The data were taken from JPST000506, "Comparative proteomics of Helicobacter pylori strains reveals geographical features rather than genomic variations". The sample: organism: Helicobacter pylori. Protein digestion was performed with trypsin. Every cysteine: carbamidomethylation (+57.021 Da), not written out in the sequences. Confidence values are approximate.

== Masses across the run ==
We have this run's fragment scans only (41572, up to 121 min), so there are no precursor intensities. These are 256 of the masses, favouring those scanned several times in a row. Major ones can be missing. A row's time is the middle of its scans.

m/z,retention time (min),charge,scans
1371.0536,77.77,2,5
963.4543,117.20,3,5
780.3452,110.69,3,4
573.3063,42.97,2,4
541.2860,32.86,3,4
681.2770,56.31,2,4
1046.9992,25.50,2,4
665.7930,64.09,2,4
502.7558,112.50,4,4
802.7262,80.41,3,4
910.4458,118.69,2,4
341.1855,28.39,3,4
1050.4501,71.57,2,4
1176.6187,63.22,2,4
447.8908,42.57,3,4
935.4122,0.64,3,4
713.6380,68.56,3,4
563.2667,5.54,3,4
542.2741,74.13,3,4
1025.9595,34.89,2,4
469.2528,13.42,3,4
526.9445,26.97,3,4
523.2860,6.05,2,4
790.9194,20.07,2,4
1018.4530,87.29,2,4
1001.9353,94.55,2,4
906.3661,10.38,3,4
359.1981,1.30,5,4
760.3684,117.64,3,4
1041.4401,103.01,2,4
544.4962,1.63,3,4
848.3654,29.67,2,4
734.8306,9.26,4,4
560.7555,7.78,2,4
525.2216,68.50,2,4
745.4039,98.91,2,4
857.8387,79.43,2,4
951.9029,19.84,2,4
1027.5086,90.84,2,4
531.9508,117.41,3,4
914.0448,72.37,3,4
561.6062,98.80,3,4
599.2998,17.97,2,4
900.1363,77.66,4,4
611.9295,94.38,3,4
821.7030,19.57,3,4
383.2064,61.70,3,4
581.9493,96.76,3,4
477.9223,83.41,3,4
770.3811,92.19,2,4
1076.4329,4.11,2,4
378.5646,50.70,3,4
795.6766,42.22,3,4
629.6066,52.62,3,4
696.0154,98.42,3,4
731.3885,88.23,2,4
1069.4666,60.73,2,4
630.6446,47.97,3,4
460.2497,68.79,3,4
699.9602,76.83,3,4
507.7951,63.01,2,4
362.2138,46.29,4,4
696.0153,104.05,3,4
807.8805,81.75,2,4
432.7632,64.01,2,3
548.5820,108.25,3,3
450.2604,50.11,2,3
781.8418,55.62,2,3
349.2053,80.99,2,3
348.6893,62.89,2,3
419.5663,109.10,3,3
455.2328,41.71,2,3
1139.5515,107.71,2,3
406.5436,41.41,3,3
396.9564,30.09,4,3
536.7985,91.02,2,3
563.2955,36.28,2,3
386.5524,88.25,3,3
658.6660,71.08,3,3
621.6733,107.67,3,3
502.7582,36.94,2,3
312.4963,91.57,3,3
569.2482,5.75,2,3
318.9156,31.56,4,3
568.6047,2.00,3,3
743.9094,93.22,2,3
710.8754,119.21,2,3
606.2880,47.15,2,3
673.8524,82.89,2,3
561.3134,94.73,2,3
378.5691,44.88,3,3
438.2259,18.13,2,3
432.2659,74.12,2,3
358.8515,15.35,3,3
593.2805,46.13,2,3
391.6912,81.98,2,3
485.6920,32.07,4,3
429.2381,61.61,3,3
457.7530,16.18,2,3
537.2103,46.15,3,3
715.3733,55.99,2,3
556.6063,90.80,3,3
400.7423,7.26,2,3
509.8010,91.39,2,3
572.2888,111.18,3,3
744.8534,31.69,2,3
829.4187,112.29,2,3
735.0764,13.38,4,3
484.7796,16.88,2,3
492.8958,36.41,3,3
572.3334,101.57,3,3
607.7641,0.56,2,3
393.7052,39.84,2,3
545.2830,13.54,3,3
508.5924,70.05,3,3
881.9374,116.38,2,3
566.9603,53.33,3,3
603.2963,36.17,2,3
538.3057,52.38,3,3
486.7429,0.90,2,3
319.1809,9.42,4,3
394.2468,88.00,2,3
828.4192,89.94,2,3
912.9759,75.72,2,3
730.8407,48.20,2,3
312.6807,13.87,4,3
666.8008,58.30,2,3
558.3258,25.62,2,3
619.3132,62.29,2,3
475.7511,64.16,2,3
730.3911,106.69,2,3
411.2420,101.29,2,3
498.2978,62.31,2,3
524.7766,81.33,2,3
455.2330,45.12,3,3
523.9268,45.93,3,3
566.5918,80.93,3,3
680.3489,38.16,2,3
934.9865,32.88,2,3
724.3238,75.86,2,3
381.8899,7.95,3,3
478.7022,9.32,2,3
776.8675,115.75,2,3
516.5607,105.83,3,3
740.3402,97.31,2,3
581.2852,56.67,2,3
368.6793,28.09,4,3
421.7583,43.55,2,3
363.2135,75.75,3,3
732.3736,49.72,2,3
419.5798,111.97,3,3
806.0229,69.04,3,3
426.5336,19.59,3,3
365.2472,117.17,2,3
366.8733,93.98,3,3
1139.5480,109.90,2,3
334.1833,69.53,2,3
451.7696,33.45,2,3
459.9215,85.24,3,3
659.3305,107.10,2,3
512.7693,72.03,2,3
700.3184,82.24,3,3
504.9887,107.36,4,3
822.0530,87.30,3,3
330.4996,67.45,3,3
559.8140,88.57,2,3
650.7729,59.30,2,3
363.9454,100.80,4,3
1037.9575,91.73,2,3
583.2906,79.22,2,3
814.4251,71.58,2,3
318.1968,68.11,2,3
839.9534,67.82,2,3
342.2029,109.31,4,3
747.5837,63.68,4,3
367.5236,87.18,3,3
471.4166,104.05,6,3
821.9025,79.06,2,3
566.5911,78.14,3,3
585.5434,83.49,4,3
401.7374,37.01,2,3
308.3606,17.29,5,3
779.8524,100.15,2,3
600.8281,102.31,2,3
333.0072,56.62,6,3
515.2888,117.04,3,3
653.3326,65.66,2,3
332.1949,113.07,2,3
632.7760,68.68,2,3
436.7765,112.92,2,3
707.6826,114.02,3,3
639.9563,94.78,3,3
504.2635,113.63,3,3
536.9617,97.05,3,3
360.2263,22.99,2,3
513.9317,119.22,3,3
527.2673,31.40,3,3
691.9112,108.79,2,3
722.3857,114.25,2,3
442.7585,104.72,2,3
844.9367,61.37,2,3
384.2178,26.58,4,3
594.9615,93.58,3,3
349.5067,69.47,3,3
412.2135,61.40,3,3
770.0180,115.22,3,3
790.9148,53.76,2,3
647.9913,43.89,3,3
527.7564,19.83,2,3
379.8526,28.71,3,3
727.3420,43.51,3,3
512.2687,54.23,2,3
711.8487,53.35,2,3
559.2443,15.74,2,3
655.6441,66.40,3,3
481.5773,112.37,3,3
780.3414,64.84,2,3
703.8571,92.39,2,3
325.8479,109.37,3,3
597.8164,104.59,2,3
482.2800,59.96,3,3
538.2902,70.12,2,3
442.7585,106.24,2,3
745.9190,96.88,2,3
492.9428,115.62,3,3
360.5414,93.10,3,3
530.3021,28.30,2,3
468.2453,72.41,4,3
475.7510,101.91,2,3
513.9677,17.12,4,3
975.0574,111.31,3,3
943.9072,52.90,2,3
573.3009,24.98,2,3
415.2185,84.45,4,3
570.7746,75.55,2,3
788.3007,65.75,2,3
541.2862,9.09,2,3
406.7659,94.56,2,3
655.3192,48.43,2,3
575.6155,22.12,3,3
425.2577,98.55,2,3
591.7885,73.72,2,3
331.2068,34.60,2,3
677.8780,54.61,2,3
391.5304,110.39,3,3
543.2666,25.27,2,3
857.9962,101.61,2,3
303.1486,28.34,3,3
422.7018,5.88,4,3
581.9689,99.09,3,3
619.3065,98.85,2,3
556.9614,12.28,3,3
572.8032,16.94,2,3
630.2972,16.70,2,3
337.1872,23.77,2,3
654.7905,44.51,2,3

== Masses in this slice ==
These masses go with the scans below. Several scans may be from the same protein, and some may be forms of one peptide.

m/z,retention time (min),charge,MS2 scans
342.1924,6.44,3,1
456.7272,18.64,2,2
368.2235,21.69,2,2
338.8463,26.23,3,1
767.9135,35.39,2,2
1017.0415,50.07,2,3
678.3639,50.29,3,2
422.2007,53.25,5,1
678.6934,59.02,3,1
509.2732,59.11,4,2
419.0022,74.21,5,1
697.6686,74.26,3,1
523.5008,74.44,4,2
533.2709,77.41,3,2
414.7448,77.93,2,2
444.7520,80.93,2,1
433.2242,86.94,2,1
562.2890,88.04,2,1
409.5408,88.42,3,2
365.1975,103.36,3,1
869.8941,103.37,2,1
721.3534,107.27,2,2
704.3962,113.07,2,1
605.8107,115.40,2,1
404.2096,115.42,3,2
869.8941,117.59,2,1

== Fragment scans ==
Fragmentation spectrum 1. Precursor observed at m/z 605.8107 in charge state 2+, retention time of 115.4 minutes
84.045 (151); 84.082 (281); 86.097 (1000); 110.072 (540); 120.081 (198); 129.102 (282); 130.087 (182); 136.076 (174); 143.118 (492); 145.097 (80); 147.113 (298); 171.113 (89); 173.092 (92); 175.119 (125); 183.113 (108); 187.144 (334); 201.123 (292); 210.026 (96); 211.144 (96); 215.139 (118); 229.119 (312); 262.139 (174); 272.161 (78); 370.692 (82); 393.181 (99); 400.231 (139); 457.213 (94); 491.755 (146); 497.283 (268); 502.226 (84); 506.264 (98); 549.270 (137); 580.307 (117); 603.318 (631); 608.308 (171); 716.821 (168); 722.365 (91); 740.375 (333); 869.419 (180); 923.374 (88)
Leading candidate: LDIEHPLMDK (confidence 0.99)
Protein: tRNA (5-methylaminomethyl-2-thiouridylate)-methyltransferase (A0A6F8EMU0)
Peaks accounted for: 84.045 -> Imm-E-H2O; 84.082 -> Imm-K-NH3; 86.097 -> Imm-L/I; 110.072 -> Imm-H; 129.102 -> y(1)-H2O; 130.087 -> y(1)-NH3; 147.113 -> y(1); 201.123 -> a(2); 211.144 -> int PL; 229.119 -> b(2); 262.139 -> y(2); 370.692 -> y(6)++; 393.181 -> y(3); 457.213 -> int PLMD; 491.755 -> y(8)++; 506.264 -> y(4); 549.270 -> y(9)++; 580.307 -> a(5); 603.318 -> y(5); 608.308 -> b(5); 722.365 -> y(6)-H2O; 740.375 -> y(6); 869.419 -> y(7)

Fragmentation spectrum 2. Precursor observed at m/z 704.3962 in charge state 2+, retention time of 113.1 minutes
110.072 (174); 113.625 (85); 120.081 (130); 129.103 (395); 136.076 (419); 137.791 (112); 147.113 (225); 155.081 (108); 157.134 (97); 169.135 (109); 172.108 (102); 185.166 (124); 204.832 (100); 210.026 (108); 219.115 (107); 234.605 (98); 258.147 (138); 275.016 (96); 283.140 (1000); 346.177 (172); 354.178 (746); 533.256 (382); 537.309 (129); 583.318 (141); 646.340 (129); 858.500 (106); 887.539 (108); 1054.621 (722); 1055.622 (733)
Leading candidate: unassigned

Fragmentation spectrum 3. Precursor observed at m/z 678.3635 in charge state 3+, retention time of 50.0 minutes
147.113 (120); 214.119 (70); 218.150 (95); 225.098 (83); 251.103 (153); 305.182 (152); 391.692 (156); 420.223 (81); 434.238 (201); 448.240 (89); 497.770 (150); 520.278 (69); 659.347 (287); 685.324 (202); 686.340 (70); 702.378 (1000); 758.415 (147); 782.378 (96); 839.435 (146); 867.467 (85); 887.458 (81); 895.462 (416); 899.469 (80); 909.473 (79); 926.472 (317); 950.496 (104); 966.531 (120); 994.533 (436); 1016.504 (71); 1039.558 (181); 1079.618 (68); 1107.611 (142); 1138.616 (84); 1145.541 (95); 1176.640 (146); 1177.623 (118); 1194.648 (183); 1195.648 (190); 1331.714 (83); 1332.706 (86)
Leading candidate: LGGDRGEPIVISHPNSVSAK (confidence 0.99)
Protein: Iron-sulfur cluster carrier protein (HGK51_01075, A0ABD7CBP1)
Peaks accounted for: 147.113 -> y(1); 218.150 -> y(2); 225.098 -> int SH; 305.182 -> y(3); 391.692 -> b(8)++; 420.223 -> y(8)++; 448.240 -> b(9)++; 497.770 -> b(10)++; 520.278 -> y(10)++; 685.324 -> b(7); 702.378 -> y(7); 782.378 -> b(8); 839.435 -> y(8); 867.467 -> a(9); 895.462 -> b(9); 899.469 -> b(18)-H2O++; 926.472 -> y(9); 966.531 -> a(10); 994.533 -> b(10); 1039.558 -> y(10); 1079.618 -> a(11); 1107.611 -> b(11); 1138.616 -> y(11); 1176.640 -> b(12)-H2O; 1177.623 -> b(12)-NH3; 1194.648 -> b(12); 1195.648 -> b(12) 13C; 1331.714 -> b(13); 1332.706 -> b(13) 13C

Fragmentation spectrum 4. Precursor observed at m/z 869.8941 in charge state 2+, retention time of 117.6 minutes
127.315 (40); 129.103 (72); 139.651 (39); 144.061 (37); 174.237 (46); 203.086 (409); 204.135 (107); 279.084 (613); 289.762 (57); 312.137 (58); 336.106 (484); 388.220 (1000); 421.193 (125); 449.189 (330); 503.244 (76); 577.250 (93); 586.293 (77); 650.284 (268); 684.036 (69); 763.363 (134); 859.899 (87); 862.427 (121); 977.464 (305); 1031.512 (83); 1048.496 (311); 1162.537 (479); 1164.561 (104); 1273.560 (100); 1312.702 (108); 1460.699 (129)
Leading candidate: M(ox)MGLQNADVIM(ox)DPSGK (confidence 0.55); or MM(ox)GLQNADVIM(ox)DPSGK (confidence 0.45)
These differ only in where the modification sits.
Protein: Iron-sulfur cluster carrier protein (HGK51_01075, A0ABD7CBP1)
Peaks accounted for, taking the likeliest candidate: 129.103 -> y(1)-H2O; 204.135 -> y(2); 279.084 -> b(2); 336.106 -> b(3); 388.220 -> y(4); 421.193 -> a(4); 449.189 -> b(4); 503.244 -> y(5); 577.250 -> b(5); 650.284 -> y(6); 763.363 -> y(7); 862.427 -> y(8); 977.464 -> y(9); 1048.496 -> y(10); 1162.537 -> y(11); 1273.560 -> y(12)-NH3; 1460.699 -> y(14)

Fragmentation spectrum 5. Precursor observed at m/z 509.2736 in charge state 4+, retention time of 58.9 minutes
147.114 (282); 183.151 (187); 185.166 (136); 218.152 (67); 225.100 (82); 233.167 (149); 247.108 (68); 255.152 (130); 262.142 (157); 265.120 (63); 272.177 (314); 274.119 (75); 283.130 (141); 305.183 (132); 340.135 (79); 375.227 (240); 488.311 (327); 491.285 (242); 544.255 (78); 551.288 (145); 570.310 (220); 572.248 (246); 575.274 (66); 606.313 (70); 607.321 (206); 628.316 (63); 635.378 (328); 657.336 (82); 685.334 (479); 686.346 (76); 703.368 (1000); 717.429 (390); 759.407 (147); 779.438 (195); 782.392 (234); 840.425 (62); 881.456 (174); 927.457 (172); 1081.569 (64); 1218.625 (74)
Leading candidate: LGGDRGEPIVISHPDSVSAK (confidence 0.90)
Protein: Iron-sulfur cluster carrier protein (HGK51_01075, A0ABD7CBP1) (or a close relative)
Peaks accounted for: 147.114 -> y(1); 218.152 -> y(2); 225.100 -> int SH; 305.183 -> y(3); 491.285 -> y(5); 570.310 -> y(11)++; 606.313 -> y(6); 657.336 -> a(7); 685.334 -> b(7); 686.346 -> y(7)-NH3; 703.368 -> y(7); 759.407 -> y(15)-H2O++; 782.392 -> b(8); 840.425 -> y(8); 927.457 -> y(9)

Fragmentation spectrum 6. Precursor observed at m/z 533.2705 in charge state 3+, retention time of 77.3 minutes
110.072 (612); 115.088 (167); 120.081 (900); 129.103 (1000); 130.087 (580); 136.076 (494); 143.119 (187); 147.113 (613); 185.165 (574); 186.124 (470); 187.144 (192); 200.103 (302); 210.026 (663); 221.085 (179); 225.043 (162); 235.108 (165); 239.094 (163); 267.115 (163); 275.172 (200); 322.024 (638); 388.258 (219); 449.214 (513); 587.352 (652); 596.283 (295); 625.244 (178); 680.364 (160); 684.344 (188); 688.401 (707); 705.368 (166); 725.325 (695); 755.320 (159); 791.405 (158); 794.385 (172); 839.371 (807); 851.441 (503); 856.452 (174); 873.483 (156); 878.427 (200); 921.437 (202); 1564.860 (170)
Leading candidate: REYFENATAQIGAK (confidence 0.99)
Protein: tRNA (5-methylaminomethyl-2-thiouridylate)-methyltransferase (A0A6F8EMU0)
Peaks accounted for: 120.081 -> Imm-F; 129.103 -> y(1)-H2O; 130.087 -> y(1)-NH3; 136.076 -> Imm-Y; 147.113 -> y(1); 200.103 -> int AQ; 275.172 -> y(3); 388.258 -> y(4); 449.214 -> b(3); 587.352 -> y(6); 596.283 -> b(4); 688.401 -> y(7); 725.325 -> b(5); 839.371 -> b(6); 856.452 -> y(9)-NH3; 873.483 -> y(9)

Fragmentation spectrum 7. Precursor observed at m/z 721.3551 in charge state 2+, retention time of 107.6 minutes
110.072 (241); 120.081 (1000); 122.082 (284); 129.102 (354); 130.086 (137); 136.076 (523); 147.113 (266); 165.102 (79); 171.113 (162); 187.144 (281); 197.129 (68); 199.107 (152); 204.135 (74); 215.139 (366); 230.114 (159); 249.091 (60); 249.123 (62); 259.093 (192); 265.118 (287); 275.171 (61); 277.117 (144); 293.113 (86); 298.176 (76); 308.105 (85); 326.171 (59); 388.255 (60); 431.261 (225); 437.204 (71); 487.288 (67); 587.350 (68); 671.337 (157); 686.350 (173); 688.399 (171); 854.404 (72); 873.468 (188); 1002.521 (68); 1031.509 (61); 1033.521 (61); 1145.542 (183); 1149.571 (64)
Compared with scan 6, the neutral mass is about 156.09 Da lighter. Recurring here: scan 6's y(1), y(3), y(4), y(6) and y(7). Moved by the same mass: that scan's b(3) to 293.113 (b(2) here).
Leading candidate: EYFENATAQIGAK (confidence 0.99)
Protein: tRNA (5-methylaminomethyl-2-thiouridylate)-methyltransferase (A0A6F8EMU0)
Peaks accounted for: 120.081 -> Imm-F; 129.102 -> y(1)-H2O; 130.086 -> y(1)-NH3; 136.076 -> Imm-Y; 147.113 -> y(1); 171.113 -> int IG; 249.123 -> int FE-CO; 265.118 -> a(2); 275.171 -> y(3); 277.117 -> int FE; 293.113 -> b(2); 388.255 -> y(4); 587.350 -> y(6); 688.399 -> y(7); 1002.521 -> y(10)

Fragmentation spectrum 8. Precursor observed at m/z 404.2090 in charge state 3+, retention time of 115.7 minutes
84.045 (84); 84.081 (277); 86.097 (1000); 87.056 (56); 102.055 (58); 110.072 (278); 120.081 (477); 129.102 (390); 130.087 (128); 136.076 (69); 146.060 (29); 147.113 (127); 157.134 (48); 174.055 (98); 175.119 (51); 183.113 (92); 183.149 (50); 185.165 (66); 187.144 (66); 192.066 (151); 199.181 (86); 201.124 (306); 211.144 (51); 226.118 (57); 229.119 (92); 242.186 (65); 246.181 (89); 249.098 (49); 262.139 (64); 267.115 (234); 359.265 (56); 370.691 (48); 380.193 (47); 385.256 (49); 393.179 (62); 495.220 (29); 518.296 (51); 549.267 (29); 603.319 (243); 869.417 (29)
Same neutral mass as scan 1, in a different charge state and at about the same time. Shared peaks include scan 1's b(2), y(1), y(2), y(3), y(5), y(6)++, y(7) and y(9)++.
Leading candidate: LDIEHPLMDK (confidence 0.99)
Protein: tRNA (5-methylaminomethyl-2-thiouridylate)-methyltransferase (A0A6F8EMU0)
Peaks accounted for: 84.045 -> Imm-E-H2O; 84.081 -> Imm-K-NH3; 86.097 -> Imm-L/I; 102.055 -> Imm-E; 110.072 -> Imm-H; 129.102 -> y(1)-H2O; 130.087 -> y(1)-NH3; 147.113 -> y(1); 183.149 -> int PL-CO; 201.124 -> a(2); 211.144 -> int PL; 229.119 -> b(2); 262.139 -> y(2); 370.691 -> y(6)++; 380.193 -> int IEH; 393.179 -> y(3); 495.220 -> int DIEH; 549.267 -> y(9)++; 603.319 -> y(5); 869.417 -> y(7)

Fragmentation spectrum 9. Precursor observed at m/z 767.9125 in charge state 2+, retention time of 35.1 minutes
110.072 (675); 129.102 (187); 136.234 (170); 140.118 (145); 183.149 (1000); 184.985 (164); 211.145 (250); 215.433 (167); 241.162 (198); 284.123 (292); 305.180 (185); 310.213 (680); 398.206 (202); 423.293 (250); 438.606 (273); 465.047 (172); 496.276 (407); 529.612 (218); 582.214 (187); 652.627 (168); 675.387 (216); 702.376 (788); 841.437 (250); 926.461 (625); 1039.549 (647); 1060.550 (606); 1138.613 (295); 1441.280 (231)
Relative to scan 3, this peptide measures about 498.26 Da lighter. Recurring here: scan 3's y(3), y(7), y(9), y(10) and y(11). Moved by the same mass: scan 3's b(8) to 284.123 (b(3) here), b(10) to 496.276 (b(5) here).
Leading candidate: GEPIVISHPNSVSAK (confidence 0.90)
Protein: Iron-sulfur cluster carrier protein (HGK51_01075, A0ABD7CBP1)
Peaks accounted for: 110.072 -> Imm-H; 129.102 -> y(1)-H2O; 183.149 -> int PI-CO; 211.145 -> int PI; 284.123 -> b(3); 305.180 -> y(3); 310.213 -> int PIV; 423.293 -> int PIVI; 496.276 -> b(5); 702.376 -> y(7); 926.461 -> y(9); 1039.549 -> y(10); 1138.613 -> y(11)

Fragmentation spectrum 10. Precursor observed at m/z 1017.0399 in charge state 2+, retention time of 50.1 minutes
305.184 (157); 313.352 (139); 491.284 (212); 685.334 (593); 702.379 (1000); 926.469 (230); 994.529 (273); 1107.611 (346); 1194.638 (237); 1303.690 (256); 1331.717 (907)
Same neutral mass as scan 3, in a different charge state and at about the same time. Recurring here: that scan's b(7), b(10), b(11), b(12), b(13), y(3), y(7) and y(9).
Leading candidate: LGGDRGEPIVISHPNSVSAK (confidence 0.90)
Protein: Iron-sulfur cluster carrier protein (HGK51_01075, A0ABD7CBP1)
Peaks accounted for: 305.184 -> y(3); 491.284 -> y(5); 685.334 -> b(7); 702.379 -> y(7); 926.469 -> y(9); 994.529 -> b(10); 1107.611 -> b(11); 1194.638 -> b(12); 1331.717 -> b(13)

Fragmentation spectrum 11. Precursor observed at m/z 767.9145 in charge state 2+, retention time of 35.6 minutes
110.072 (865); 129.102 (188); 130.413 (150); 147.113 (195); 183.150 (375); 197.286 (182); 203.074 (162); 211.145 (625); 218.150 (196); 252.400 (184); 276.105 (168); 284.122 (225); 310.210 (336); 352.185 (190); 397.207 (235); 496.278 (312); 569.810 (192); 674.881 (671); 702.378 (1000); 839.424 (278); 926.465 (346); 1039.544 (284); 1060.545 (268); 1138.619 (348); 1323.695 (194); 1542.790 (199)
The same precursor as scan 9. The peaks in common include scan 9's b(3), b(5), y(7), y(9), y(10) and y(11).
Leading candidate: GEPIVISHPNSVSAK (confidence 0.99)
Protein: Iron-sulfur cluster carrier protein (HGK51_01075, A0ABD7CBP1)
Peaks accounted for: 110.072 -> Imm-H; 129.102 -> y(1)-H2O; 147.113 -> y(1); 183.150 -> int PI-CO; 211.145 -> int PI; 218.150 -> y(2); 284.122 -> b(3); 310.210 -> int PIV; 397.207 -> b(4); 496.278 -> b(5); 569.810 -> y(11)++; 674.881 -> y(13)++; 702.378 -> y(7); 839.424 -> y(8); 926.465 -> y(9); 1039.544 -> y(10); 1138.619 -> y(11)

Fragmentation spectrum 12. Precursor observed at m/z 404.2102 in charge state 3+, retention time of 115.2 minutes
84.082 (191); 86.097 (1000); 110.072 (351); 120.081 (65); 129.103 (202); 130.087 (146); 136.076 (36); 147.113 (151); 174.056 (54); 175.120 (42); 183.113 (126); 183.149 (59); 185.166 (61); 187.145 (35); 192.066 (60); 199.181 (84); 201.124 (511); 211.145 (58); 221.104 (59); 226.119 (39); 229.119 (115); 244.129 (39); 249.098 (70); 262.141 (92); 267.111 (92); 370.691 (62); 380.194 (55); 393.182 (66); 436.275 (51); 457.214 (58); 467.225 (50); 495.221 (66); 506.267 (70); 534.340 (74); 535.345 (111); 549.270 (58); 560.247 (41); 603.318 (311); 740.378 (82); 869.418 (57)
Same neutral mass as scan 1, at another charge and at about the same time. The peaks in common include scan 1's y(2), y(3), y(4), y(5), y(6), y(6)++, y(7) and y(9)++.
Leading candidate: LDIEHPLMDK (confidence 0.99)
Protein: tRNA (5-methylaminomethyl-2-thiouridylate)-methyltransferase (A0A6F8EMU0)
Peaks accounted for: 84.082 -> Imm-K-NH3; 86.097 -> Imm-L/I; 110.072 -> Imm-H; 129.103 -> y(1)-H2O; 130.087 -> y(1)-NH3; 147.113 -> y(1); 183.149 -> int PL-CO; 201.124 -> a(2); 211.145 -> int PL; 229.119 -> b(2); 244.129 -> y(2)-H2O; 249.098 -> int EH-H2O; 262.141 -> y(2); 267.111 -> int EH; 370.691 -> y(6)++; 380.194 -> int IEH; 393.182 -> y(3); 457.214 -> int PLMD; 495.221 -> int DIEH; 506.267 -> y(4); 549.270 -> y(9)++; 603.318 -> y(5); 740.378 -> y(6); 869.418 -> y(7)

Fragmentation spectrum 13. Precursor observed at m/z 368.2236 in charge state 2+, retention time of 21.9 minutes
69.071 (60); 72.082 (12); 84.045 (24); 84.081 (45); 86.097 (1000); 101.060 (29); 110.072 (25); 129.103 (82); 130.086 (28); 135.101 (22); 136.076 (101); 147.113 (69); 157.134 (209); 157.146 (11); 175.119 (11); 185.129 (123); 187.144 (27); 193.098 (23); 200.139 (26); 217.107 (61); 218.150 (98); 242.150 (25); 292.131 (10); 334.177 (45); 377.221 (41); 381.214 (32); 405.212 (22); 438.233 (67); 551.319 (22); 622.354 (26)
Leading candidate: IALGYAK (confidence 0.99)
Protein: tRNA (5-methylaminomethyl-2-thiouridylate)-methyltransferase (A0A6F8EMU0)
Peaks accounted for: 84.081 -> Imm-K-NH3; 86.097 -> Imm-L/I; 129.103 -> y(1)-H2O; 130.086 -> y(1)-NH3; 136.076 -> Imm-Y; 147.113 -> y(1); 157.134 -> a(2); 185.129 -> b(2); 200.139 -> y(2)-H2O; 218.150 -> y(2); 242.150 -> int ALG; 292.131 -> int GYA; 334.177 -> int LGY; 381.214 -> y(3); 405.212 -> int ALGY; 438.233 -> y(4); 551.319 -> y(5); 622.354 -> y(6)

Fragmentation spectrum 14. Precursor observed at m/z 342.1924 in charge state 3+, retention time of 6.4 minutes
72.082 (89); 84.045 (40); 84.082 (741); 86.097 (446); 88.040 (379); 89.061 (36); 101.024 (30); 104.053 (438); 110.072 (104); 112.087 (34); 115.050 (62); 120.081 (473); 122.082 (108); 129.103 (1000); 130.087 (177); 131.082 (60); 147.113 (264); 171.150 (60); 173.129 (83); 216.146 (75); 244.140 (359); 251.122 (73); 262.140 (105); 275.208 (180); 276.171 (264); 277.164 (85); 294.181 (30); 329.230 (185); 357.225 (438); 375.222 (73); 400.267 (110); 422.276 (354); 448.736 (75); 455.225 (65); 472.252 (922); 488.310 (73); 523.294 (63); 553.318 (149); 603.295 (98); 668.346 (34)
Leading candidate: RSLDMFKK (confidence 0.99)
Protein: Iron-sulfur cluster carrier protein (HGK51_01075, A0ABD7CBP1)
Peaks accounted for: 84.082 -> Imm-K-NH3; 86.097 -> Imm-L/I; 88.040 -> Imm-D; 104.053 -> Imm-M; 112.087 -> Imm-R-NH3; 120.081 -> Imm-F; 129.103 -> y(1)-H2O; 130.087 -> y(1)-NH3; 147.113 -> y(1); 216.146 -> a(2); 244.140 -> b(2); 275.208 -> y(2); 276.171 -> int FK; 277.164 -> y(4)++; 329.230 -> a(3); 357.225 -> b(3); 422.276 -> y(3); 455.225 -> b(4)-NH3; 472.252 -> b(4); 553.318 -> y(4); 603.295 -> b(5); 668.346 -> y(5)

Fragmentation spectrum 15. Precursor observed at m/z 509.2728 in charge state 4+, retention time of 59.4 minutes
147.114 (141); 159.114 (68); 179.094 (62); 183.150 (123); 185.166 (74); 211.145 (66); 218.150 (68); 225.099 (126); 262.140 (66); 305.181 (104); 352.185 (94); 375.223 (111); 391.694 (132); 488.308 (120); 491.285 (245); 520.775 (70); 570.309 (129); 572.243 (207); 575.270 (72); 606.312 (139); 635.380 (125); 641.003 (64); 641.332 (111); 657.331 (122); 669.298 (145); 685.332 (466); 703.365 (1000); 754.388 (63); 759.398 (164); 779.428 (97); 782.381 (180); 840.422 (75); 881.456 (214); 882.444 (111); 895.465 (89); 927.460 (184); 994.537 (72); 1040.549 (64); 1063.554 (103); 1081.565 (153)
Same precursor as scan 5. Shared peaks include scan 5's y(2), y(3), y(5), y(6), y(7), y(8), y(9) and y(11)++.
Leading candidate: LGGDRGEPIVISHPDSVSAK (confidence 0.99)
Protein: Iron-sulfur cluster carrier protein (HGK51_01075, A0ABD7CBP1) (or a close relative)
Peaks accounted for: 147.114 -> y(1); 183.150 -> int PI-CO; 211.145 -> int PI; 218.150 -> y(2); 225.099 -> int SH; 305.181 -> y(3); 352.185 -> y(7)++; 391.694 -> b(8)++; 491.285 -> y(5); 520.775 -> y(10)++; 570.309 -> y(11)++; 606.312 -> y(6); 641.003 -> y(19)+++; 641.332 -> y(19)+++ 13C; 657.331 -> a(7); 685.332 -> b(7); 703.365 -> y(7); 754.388 -> a(8); 759.398 -> y(15)-H2O++; 782.381 -> b(8); 840.422 -> y(8); 895.465 -> b(9); 927.460 -> y(9); 994.537 -> b(10); 1040.549 -> y(10)

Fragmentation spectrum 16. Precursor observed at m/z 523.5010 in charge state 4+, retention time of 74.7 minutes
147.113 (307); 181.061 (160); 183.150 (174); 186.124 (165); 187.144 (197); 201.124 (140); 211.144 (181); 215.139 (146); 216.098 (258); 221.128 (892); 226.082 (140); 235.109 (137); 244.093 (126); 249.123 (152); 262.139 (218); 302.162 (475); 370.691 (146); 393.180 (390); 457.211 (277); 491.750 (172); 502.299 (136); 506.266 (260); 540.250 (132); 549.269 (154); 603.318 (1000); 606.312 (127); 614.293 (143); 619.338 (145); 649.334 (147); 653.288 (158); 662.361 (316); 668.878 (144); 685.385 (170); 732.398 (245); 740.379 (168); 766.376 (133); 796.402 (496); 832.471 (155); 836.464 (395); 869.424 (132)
Relative to scan 12, this peptide measures about 880.37 Da heavier. The peaks in common include that scan's y(2), y(3), y(4), y(5), y(6), y(6)++, y(7) and y(9)++.
Leading candidate: NEEENHKLDIEHPLMDK (confidence 0.99)
Protein: tRNA (5-methylaminomethyl-2-thiouridylate)-methyltransferase (A0A6F8EMU0)
Peaks accounted for: 147.113 -> y(1); 183.150 -> int PL-CO; 211.144 -> int PL; 216.098 -> a(2); 226.082 -> b(2)-H2O; 244.093 -> b(2); 262.139 -> y(2); 302.162 -> y(5)++; 370.691 -> y(6)++; 393.180 -> y(3); 457.211 -> int PLMD; 491.750 -> y(8)++; 506.266 -> y(4); 549.269 -> y(9)++; 603.318 -> y(5); 740.379 -> y(6); 869.424 -> y(7)

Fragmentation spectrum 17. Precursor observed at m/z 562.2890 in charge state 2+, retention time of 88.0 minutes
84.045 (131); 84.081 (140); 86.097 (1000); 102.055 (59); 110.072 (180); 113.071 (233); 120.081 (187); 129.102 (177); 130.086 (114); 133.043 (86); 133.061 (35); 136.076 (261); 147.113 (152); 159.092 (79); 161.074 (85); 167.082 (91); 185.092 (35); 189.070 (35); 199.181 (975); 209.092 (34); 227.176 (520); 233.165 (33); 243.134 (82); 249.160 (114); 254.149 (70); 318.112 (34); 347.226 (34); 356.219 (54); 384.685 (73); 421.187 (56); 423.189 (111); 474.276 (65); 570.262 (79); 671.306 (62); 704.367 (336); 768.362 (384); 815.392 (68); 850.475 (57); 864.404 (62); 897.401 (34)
Leading candidate: LLEPTFM(ox)EK (confidence 0.99)
Protein: tRNA (5-methylaminomethyl-2-thiouridylate)-methyltransferase (A0A6F8EMU0)
Peaks accounted for: 84.045 -> Imm-E-H2O; 84.081 -> Imm-K-NH3; 86.097 -> Imm-L/I; 102.055 -> Imm-E; 120.081 -> Imm-F; 129.102 -> y(1)-H2O; 130.086 -> y(1)-NH3; 147.113 -> y(1); 199.181 -> a(2); 227.176 -> b(2); 243.134 -> int LE; 356.219 -> b(3); 384.685 -> y(6)++; 423.189 -> y(3); 570.262 -> y(4); 671.306 -> y(5); 704.367 -> y(6)-CH4SO; 768.362 -> y(6); 897.401 -> y(7)

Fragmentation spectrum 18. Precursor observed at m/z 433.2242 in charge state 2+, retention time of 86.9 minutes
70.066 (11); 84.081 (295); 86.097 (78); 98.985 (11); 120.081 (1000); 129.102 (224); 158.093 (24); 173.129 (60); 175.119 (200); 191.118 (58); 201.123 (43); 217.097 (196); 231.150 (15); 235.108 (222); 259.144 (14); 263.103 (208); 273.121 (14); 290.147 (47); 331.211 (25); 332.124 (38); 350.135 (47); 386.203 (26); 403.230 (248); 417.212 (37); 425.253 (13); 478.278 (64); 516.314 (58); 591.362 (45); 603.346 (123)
Leading candidate: FDSILDR (confidence 0.99)
Protein: a variant or close relative of tRNA (5-methylaminomethyl-2-thiouridylate)-methyltransferase (A0A6F8EMU0)
Peaks accounted for: 86.097 -> Imm-L/I; 120.081 -> Imm-F; 158.093 -> y(1)-NH3; 173.129 -> int SI-CO; 175.119 -> y(1); 201.123 -> int SI; 235.108 -> a(2); 263.103 -> b(2); 273.121 -> y(2)-NH3; 290.147 -> y(2); 332.124 -> b(3)-H2O; 350.135 -> b(3); 386.203 -> y(3)-NH3; 403.230 -> y(3); 516.314 -> y(4); 603.346 -> y(5)

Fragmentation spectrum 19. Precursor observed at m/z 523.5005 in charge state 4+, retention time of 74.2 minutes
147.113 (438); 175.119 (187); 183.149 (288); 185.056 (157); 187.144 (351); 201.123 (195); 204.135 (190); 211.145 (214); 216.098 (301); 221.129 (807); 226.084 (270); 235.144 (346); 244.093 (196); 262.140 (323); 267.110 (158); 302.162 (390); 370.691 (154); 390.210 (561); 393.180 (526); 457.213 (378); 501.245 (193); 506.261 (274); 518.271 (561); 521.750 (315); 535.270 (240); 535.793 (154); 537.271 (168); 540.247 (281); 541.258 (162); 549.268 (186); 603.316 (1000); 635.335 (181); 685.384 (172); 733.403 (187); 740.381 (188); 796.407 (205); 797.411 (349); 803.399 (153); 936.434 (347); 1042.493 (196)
Same precursor as scan 16. Shared peaks include that scan's y(2), y(3), y(4), y(5), y(5)++, y(6), y(6)++ and y(9)++.
Leading candidate: NEEENHKLDIEHPLMDK (confidence 0.99)
Protein: tRNA (5-methylaminomethyl-2-thiouridylate)-methyltransferase (A0A6F8EMU0)
Peaks accounted for: 147.113 -> y(1); 216.098 -> a(2); 226.084 -> b(2)-H2O; 244.093 -> b(2); 262.140 -> y(2); 302.162 -> y(5)++; 370.691 -> y(6)++; 393.180 -> y(3); 457.213 -> int PLMD; 506.261 -> y(4); 549.268 -> y(9)++; 603.316 -> y(5); 740.381 -> y(6)

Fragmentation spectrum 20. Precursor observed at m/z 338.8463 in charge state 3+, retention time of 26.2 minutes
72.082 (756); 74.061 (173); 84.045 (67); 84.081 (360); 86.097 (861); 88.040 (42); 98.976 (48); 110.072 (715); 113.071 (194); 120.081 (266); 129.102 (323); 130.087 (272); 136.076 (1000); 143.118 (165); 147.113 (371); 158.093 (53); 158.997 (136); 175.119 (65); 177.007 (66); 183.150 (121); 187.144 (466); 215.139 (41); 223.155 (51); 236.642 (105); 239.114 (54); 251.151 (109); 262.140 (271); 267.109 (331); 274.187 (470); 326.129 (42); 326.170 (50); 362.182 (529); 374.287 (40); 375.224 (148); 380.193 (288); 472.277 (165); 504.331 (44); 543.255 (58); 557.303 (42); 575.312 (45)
Leading candidate: HELYPLDK (confidence 0.99)
Protein: tRNA (5-methylaminomethyl-2-thiouridylate)-methyltransferase (A0A6F8EMU0)
Peaks accounted for: 74.061 -> y(1)++; 84.045 -> Imm-E-H2O; 84.081 -> Imm-K-NH3; 86.097 -> Imm-L/I; 88.040 -> Imm-D; 110.072 -> Imm-H; 129.102 -> y(1)-H2O; 130.087 -> y(1)-NH3; 136.076 -> Imm-Y; 147.113 -> y(1); 236.642 -> y(4)++; 239.114 -> a(2); 262.140 -> y(2); 267.109 -> b(2); 326.170 -> int PLD; 362.182 -> b(3)-H2O; 375.224 -> y(3); 380.193 -> b(3); 472.277 -> y(4); 543.255 -> b(4)

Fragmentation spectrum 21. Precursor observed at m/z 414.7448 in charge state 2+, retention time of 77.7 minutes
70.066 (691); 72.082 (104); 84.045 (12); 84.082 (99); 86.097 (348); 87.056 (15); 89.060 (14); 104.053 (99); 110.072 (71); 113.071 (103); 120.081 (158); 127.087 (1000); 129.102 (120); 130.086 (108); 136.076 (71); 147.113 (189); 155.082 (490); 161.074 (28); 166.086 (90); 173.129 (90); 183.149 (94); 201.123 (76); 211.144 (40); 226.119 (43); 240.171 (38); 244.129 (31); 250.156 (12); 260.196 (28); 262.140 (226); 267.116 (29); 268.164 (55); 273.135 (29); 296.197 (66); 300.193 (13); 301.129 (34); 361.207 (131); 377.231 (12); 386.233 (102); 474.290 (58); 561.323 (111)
Leading candidate: GPLSLVDK (confidence 0.99)
Protein: tRNA (5-methylaminomethyl-2-thiouridylate)-methyltransferase (A0A6F8EMU0)
Peaks accounted for: 70.066 -> Imm-P; 72.082 -> Imm-V; 84.082 -> Imm-K-NH3; 86.097 -> Imm-L/I; 127.087 -> a(2); 129.102 -> y(1)-H2O; 130.086 -> y(1)-NH3; 147.113 -> y(1); 155.082 -> b(2); 173.129 -> int LS-CO; 183.149 -> int PL-CO; 201.123 -> int LS; 211.144 -> int PL; 240.171 -> a(3); 244.129 -> y(2)-H2O; 250.156 -> b(3)-H2O; 262.140 -> y(2); 268.164 -> b(3); 300.193 -> int SLV; 361.207 -> y(3); 377.231 -> y(7)-H2O++; 386.233 -> y(7)++; 474.290 -> y(4); 561.323 -> y(5)

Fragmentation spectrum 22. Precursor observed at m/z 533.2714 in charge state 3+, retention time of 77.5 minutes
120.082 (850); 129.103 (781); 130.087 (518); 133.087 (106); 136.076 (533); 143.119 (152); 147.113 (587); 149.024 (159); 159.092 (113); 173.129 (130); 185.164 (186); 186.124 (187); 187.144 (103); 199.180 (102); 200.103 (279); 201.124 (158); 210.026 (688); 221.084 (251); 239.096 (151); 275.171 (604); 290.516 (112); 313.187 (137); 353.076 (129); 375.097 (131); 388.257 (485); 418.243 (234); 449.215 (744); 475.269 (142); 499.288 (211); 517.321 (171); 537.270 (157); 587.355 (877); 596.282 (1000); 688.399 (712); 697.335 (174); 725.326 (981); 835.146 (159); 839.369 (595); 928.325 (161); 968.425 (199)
The same precursor as scan 6 and at about the same time. The peaks in common include scan 6's b(4), b(5), b(6), y(1), y(3), y(4), y(6) and y(7).
Leading candidate: REYFENATAQIGAK (confidence 0.99)
Protein: tRNA (5-methylaminomethyl-2-thiouridylate)-methyltransferase (A0A6F8EMU0)
Peaks accounted for: 120.082 -> Imm-F; 129.103 -> y(1)-H2O; 130.087 -> y(1)-NH3; 136.076 -> Imm-Y; 147.113 -> y(1); 200.103 -> int AQ; 201.124 -> y(2)-NH3; 275.171 -> y(3); 313.187 -> int AQI; 388.257 -> y(4); 449.215 -> b(3); 499.288 -> y(5)-NH3; 587.355 -> y(6); 596.282 -> b(4); 688.399 -> y(7); 697.335 -> a(5); 725.326 -> b(5); 839.369 -> b(6)

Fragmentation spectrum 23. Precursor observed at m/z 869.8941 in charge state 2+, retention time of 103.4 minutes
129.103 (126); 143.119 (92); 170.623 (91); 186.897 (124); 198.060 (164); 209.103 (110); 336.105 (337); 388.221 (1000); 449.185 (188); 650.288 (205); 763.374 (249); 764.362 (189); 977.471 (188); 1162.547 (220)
Leading candidate: M(ox)MGLQNADVIM(ox)DPSGK (confidence 0.55); or MM(ox)GLQNADVIM(ox)DPSGK (confidence 0.35)
These differ only in where the modification sits.
Protein: Iron-sulfur cluster carrier protein (HGK51_01075, A0ABD7CBP1)
Peaks accounted for, taking the likeliest candidate: 129.103 -> y(1)-H2O; 336.105 -> b(3); 388.221 -> y(4); 449.185 -> b(4); 650.288 -> y(6); 763.374 -> y(7); 977.471 -> y(9); 1162.547 -> y(11)

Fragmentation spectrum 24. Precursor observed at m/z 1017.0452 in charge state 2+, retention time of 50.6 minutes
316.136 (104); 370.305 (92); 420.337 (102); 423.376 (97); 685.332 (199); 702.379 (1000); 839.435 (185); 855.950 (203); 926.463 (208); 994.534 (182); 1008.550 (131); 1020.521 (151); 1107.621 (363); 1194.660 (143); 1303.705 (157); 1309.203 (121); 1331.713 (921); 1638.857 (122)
Same neutral mass as scan 3, at another charge. The peaks in common include that scan's b(7), b(10), b(11), b(12), b(13), y(7), y(8) and y(9).
Leading candidate: LGGDRGEPIVISHPNSVSAK (confidence 0.90)
Protein: Iron-sulfur cluster carrier protein (HGK51_01075, A0ABD7CBP1)
Peaks accounted for: 685.332 -> b(7); 702.379 -> y(7); 839.435 -> y(8); 855.950 -> b(17)-H2O++; 926.463 -> y(9); 994.534 -> b(10); 1107.621 -> b(11); 1194.660 -> b(12); 1331.713 -> b(13)

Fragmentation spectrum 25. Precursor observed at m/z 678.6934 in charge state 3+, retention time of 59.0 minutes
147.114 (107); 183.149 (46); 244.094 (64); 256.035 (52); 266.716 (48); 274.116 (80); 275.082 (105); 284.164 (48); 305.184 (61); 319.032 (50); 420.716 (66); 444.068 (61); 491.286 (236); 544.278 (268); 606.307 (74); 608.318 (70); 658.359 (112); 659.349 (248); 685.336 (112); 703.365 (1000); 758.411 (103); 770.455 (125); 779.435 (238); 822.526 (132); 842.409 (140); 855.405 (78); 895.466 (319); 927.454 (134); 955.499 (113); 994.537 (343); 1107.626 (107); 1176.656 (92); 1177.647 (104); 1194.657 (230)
Same neutral mass as scan 15, at another charge and at about the same time. The peaks in common include scan 15's b(9), b(10), y(1), y(3), y(5), y(6), y(7) and y(9).
Leading candidate: LGGDRGEPIVISHPDSVSAK (confidence 0.99)
Protein: Iron-sulfur cluster carrier protein (HGK51_01075, A0ABD7CBP1) (or a close relative)
Peaks accounted for: 147.114 -> y(1); 305.184 -> y(3); 420.716 -> y(8)++; 491.286 -> y(5); 606.307 -> y(6); 685.336 -> b(7); 703.365 -> y(7); 895.466 -> b(9); 927.454 -> y(9); 994.537 -> b(10); 1107.626 -> b(11); 1176.656 -> b(12)-H2O; 1177.647 -> b(12)-NH3; 1194.657 -> b(12)

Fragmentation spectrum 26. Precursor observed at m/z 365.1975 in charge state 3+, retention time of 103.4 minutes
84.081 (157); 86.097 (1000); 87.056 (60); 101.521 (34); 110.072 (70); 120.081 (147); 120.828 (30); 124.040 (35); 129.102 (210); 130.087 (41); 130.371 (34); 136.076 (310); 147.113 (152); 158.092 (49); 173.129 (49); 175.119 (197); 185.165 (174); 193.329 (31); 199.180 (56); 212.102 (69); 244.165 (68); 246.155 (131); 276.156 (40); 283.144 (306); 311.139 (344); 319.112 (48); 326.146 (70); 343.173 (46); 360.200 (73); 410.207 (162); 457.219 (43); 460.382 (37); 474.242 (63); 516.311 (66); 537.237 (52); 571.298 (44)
Leading candidate: YFVLPNNAR (confidence 0.99)
Protein: tRNA (5-methylaminomethyl-2-thiouridylate)-methyltransferase (A0A6F8EMU0)
Peaks accounted for: 86.097 -> Imm-L/I; 87.056 -> Imm-N; 120.081 -> Imm-F; 136.076 -> Imm-Y; 158.092 -> y(1)-NH3; 175.119 -> y(1); 212.102 -> int PN; 246.155 -> y(2); 283.144 -> a(2); 311.139 -> b(2); 326.146 -> int PNN; 343.173 -> y(3)-NH3; 360.200 -> y(3); 410.207 -> b(3); 457.219 -> y(4)-NH3; 474.242 -> y(4); 571.298 -> y(5)

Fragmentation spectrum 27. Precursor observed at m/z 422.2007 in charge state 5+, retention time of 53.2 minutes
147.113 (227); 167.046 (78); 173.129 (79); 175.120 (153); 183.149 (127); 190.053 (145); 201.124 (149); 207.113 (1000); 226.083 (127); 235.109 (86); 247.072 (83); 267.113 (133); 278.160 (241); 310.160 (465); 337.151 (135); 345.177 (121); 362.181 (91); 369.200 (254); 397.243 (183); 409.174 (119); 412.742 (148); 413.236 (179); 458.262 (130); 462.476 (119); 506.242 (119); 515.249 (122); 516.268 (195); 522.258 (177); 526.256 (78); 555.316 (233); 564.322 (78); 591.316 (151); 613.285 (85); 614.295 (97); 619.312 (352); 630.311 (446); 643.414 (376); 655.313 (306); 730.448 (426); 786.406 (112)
Against scan 16, the neutral mass is about 15.99 Da heavier. Recurring here: scan 16's y(1). Moved by the same mass, divided by the ion's charge: that scan's y(3) to 409.174, y(4) to 522.258, y(5) to 619.312, y(5)++ to 310.160.
Leading candidate: NEEENHKLDIEHPLM(ox)DK (confidence 0.90)
Protein: tRNA (5-methylaminomethyl-2-thiouridylate)-methyltransferase (A0A6F8EMU0)
Peaks accounted for: 147.113 -> y(1); 226.083 -> b(2)-H2O; 278.160 -> y(5)-CH4SO++; 310.160 -> y(5)++; 345.177 -> y(3)-CH4SO; 409.174 -> y(3); 458.262 -> y(4)-CH4SO; 522.258 -> y(4); 555.316 -> y(5)-CH4SO; 619.312 -> y(5)

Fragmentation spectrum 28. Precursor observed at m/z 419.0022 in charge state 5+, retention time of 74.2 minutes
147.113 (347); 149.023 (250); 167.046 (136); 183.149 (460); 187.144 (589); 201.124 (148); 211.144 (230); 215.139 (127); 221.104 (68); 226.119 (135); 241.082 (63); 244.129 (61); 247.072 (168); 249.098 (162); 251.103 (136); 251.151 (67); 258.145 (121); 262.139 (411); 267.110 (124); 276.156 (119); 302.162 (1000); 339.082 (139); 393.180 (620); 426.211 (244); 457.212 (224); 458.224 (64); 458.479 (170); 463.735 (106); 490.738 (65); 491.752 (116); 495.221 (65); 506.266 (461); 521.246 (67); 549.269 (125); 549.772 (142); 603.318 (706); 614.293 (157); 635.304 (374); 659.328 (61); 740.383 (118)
Same neutral mass as scan 16, in a different charge state and at about the same time. The peaks in common include scan 16's y(2), y(3), y(4), y(5), y(5)++, y(6), y(8)++ and y(9)++.
Leading candidate: NEEENHKLDIEHPLMDK (confidence 0.99)
Protein: tRNA (5-methylaminomethyl-2-thiouridylate)-methyltransferase (A0A6F8EMU0)
Peaks accounted for: 147.113 -> y(1); 183.149 -> int PL-CO; 211.144 -> int PL; 244.129 -> y(2)-H2O; 249.098 -> int EH-H2O; 262.139 -> y(2); 267.110 -> int EH; 302.162 -> y(5)++; 393.180 -> y(3); 426.211 -> y(7)-H2O++; 457.212 -> int PLMD; 491.752 -> y(8)++; 495.221 -> int DIEH; 506.266 -> y(4); 549.269 -> y(9)++; 549.772 -> y(9)++ 13C; 603.318 -> y(5); 740.383 -> y(6)

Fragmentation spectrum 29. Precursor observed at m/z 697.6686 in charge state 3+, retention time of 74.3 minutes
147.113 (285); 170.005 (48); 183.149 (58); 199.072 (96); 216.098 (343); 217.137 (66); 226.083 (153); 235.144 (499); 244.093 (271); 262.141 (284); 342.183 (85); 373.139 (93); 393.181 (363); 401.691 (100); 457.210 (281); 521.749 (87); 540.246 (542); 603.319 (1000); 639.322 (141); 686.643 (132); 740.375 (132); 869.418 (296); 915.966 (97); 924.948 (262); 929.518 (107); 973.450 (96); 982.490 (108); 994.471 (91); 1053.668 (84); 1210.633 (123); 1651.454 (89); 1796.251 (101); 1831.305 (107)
Same neutral mass as scan 16, in a different charge state and at about the same time. Recurring here: that scan's b(2), y(1), y(2), y(3), y(5), y(6) and y(7).
Leading candidate: NEEENHKLDIEHPLMDK (confidence 0.99)
Protein: tRNA (5-methylaminomethyl-2-thiouridylate)-methyltransferase (A0A6F8EMU0)
Peaks accounted for: 147.113 -> y(1); 216.098 -> a(2); 226.083 -> b(2)-H2O; 244.093 -> b(2); 262.141 -> y(2); 342.183 -> int PLM; 373.139 -> b(3); 393.181 -> y(3); 457.210 -> int PLMD; 603.319 -> y(5); 740.375 -> y(6); 869.418 -> y(7); 982.490 -> y(8); 994.471 -> b(8); 1210.633 -> y(10)

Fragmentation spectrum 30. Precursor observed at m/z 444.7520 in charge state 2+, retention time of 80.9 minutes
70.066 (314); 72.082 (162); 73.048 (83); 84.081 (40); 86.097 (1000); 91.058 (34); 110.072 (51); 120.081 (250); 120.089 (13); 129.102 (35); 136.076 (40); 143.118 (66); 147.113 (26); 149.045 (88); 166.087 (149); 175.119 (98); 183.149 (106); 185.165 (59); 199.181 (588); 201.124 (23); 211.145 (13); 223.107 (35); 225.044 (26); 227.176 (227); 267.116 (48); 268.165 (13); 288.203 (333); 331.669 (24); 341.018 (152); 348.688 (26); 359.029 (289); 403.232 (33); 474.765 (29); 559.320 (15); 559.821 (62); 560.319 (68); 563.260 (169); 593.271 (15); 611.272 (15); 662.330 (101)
Leading candidate: LLVCDIR (confidence 0.98)
Protein: tRNA (5-methylaminomethyl-2-thiouridylate)-methyltransferase (A0A6F8EMU0)
Peaks accounted for: 72.082 -> Imm-V; 86.097 -> Imm-L/I; 175.119 -> y(1); 199.181 -> a(2); 227.176 -> b(2); 288.203 -> y(2); 331.669 -> y(5)++; 403.232 -> y(3); 563.260 -> y(4); 662.330 -> y(5)

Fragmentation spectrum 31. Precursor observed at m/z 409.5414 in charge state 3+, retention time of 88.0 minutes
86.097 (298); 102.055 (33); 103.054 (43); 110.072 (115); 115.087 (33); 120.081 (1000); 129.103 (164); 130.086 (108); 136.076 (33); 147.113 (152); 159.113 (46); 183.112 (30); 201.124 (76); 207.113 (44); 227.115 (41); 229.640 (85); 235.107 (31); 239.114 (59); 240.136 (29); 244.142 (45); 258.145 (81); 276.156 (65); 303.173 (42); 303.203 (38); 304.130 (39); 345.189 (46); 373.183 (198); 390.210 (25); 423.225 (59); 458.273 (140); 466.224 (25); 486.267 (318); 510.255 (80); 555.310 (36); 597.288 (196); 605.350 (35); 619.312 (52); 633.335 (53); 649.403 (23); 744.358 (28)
Leading candidate: LDIEHPLM(ox)DK (confidence 0.60)
Protein: tRNA (5-methylaminomethyl-2-thiouridylate)-methyltransferase (A0A6F8EMU0), if the peptide is right
Peaks accounted for: 86.097 -> Imm-L/I; 102.055 -> Imm-E; 110.072 -> Imm-H; 129.103 -> y(1)-H2O; 130.086 -> y(1)-NH3; 147.113 -> y(1); 201.124 -> a(2); 555.310 -> y(5)-CH4SO; 619.312 -> y(5)

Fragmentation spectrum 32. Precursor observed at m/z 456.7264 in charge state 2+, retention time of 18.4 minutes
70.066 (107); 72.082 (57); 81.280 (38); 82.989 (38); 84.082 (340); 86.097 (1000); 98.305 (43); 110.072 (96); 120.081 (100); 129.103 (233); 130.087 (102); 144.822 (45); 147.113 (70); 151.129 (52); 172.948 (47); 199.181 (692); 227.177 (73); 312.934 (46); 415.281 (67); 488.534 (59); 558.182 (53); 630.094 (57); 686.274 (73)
Leading candidate: no peptide assigned

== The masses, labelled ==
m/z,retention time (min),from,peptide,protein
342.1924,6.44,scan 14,RSLDMFKK,Iron-sulfur cluster carrier protein (A0ABD7CBP1)
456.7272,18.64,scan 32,not assigned,-
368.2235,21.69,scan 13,IALGYAK,tRNA (5-methylaminomethyl-2-thiouridylate)-methyltransferase (A0A6F8EMU0)
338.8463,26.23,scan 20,HELYPLDK,tRNA (5-methylaminomethyl-2-thiouridylate)-methyltransferase (A0A6F8EMU0)
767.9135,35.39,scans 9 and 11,GEPIVISHPNSVSAK,Iron-sulfur cluster carrier protein (A0ABD7CBP1)
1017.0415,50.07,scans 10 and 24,LGGDRGEPIVISHPNSVSAK,Iron-sulfur cluster carrier protein (A0ABD7CBP1)
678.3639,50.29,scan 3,LGGDRGEPIVISHPNSVSAK,Iron-sulfur cluster carrier protein (A0ABD7CBP1)
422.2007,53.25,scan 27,NEEENHKLDIEHPLM(ox)DK,tRNA (5-methylaminomethyl-2-thiouridylate)-methyltransferase (A0A6F8EMU0)
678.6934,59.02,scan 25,LGGDRGEPIVISHPDSVSAK,Iron-sulfur cluster carrier protein (A0ABD7CBP1) (or a close relative)
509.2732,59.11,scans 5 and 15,LGGDRGEPIVISHPDSVSAK,Iron-sulfur cluster carrier protein (A0ABD7CBP1) (or a close relative)
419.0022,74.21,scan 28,NEEENHKLDIEHPLMDK,tRNA (5-methylaminomethyl-2-thiouridylate)-methyltransferase (A0A6F8EMU0)
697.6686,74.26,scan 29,NEEENHKLDIEHPLMDK,tRNA (5-methylaminomethyl-2-thiouridylate)-methyltransferase (A0A6F8EMU0)
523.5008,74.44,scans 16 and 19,NEEENHKLDIEHPLMDK,tRNA (5-methylaminomethyl-2-thiouridylate)-methyltransferase (A0A6F8EMU0)
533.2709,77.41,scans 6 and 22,REYFENATAQIGAK,tRNA (5-methylaminomethyl-2-thiouridylate)-methyltransferase (A0A6F8EMU0)
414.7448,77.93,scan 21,GPLSLVDK,tRNA (5-methylaminomethyl-2-thiouridylate)-methyltransferase (A0A6F8EMU0)
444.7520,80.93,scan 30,LLVCDIR,tRNA (5-methylaminomethyl-2-thiouridylate)-methyltransferase (A0A6F8EMU0)
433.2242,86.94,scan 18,FDSILDR,a variant or close relative of tRNA (5-methylaminomethyl-2-thiouridylate)-methyltransferase (A0A6F8EMU0)
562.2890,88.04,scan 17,LLEPTFM(ox)EK,tRNA (5-methylaminomethyl-2-thiouridylate)-methyltransferase (A0A6F8EMU0)
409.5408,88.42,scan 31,LDIEHPLM(ox)DK (uncertain),"tRNA (5-methylaminomethyl-2-thiouridylate)-methyltransferase (A0A6F8EMU0), if the peptide is right"
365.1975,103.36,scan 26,YFVLPNNAR,tRNA (5-methylaminomethyl-2-thiouridylate)-methyltransferase (A0A6F8EMU0)
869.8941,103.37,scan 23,M(ox)MGLQNADVIM(ox)DPSGK (site uncertain),Iron-sulfur cluster carrier protein (A0ABD7CBP1)
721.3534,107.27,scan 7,EYFENATAQIGAK,tRNA (5-methylaminomethyl-2-thiouridylate)-methyltransferase (A0A6F8EMU0)
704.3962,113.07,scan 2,not assigned,-
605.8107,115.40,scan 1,LDIEHPLMDK,tRNA (5-methylaminomethyl-2-thiouridylate)-methyltransferase (A0A6F8EMU0)
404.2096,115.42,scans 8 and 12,LDIEHPLMDK,tRNA (5-methylaminomethyl-2-thiouridylate)-methyltransferase (A0A6F8EMU0)
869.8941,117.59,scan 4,M(ox)MGLQNADVIM(ox)DPSGK (site uncertain),Iron-sulfur cluster carrier protein (A0ABD7CBP1)

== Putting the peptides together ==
- Scans 1, 6, 7, 8, 12, 13, 16, 17, 18, 19, 20, 21, 22, 26, 27, 28, 29 and 30: 11 peptides of tRNA (5-methylaminomethyl-2-thiouridylate)-methyltransferase (A0A6F8EMU0) or of its close relatives. Scan 31 may belong here too.
- Scans 3, 4, 5, 9, 10, 11, 14, 15, 23, 24 and 25: 5 peptides of Iron-sulfur cluster carrier protein (HGK51_01075, A0ABD7CBP1). These scans cover residues 189-204, 295-302 and 357-376 of its 413 residues. 1 of the peptides could also come from a close relative.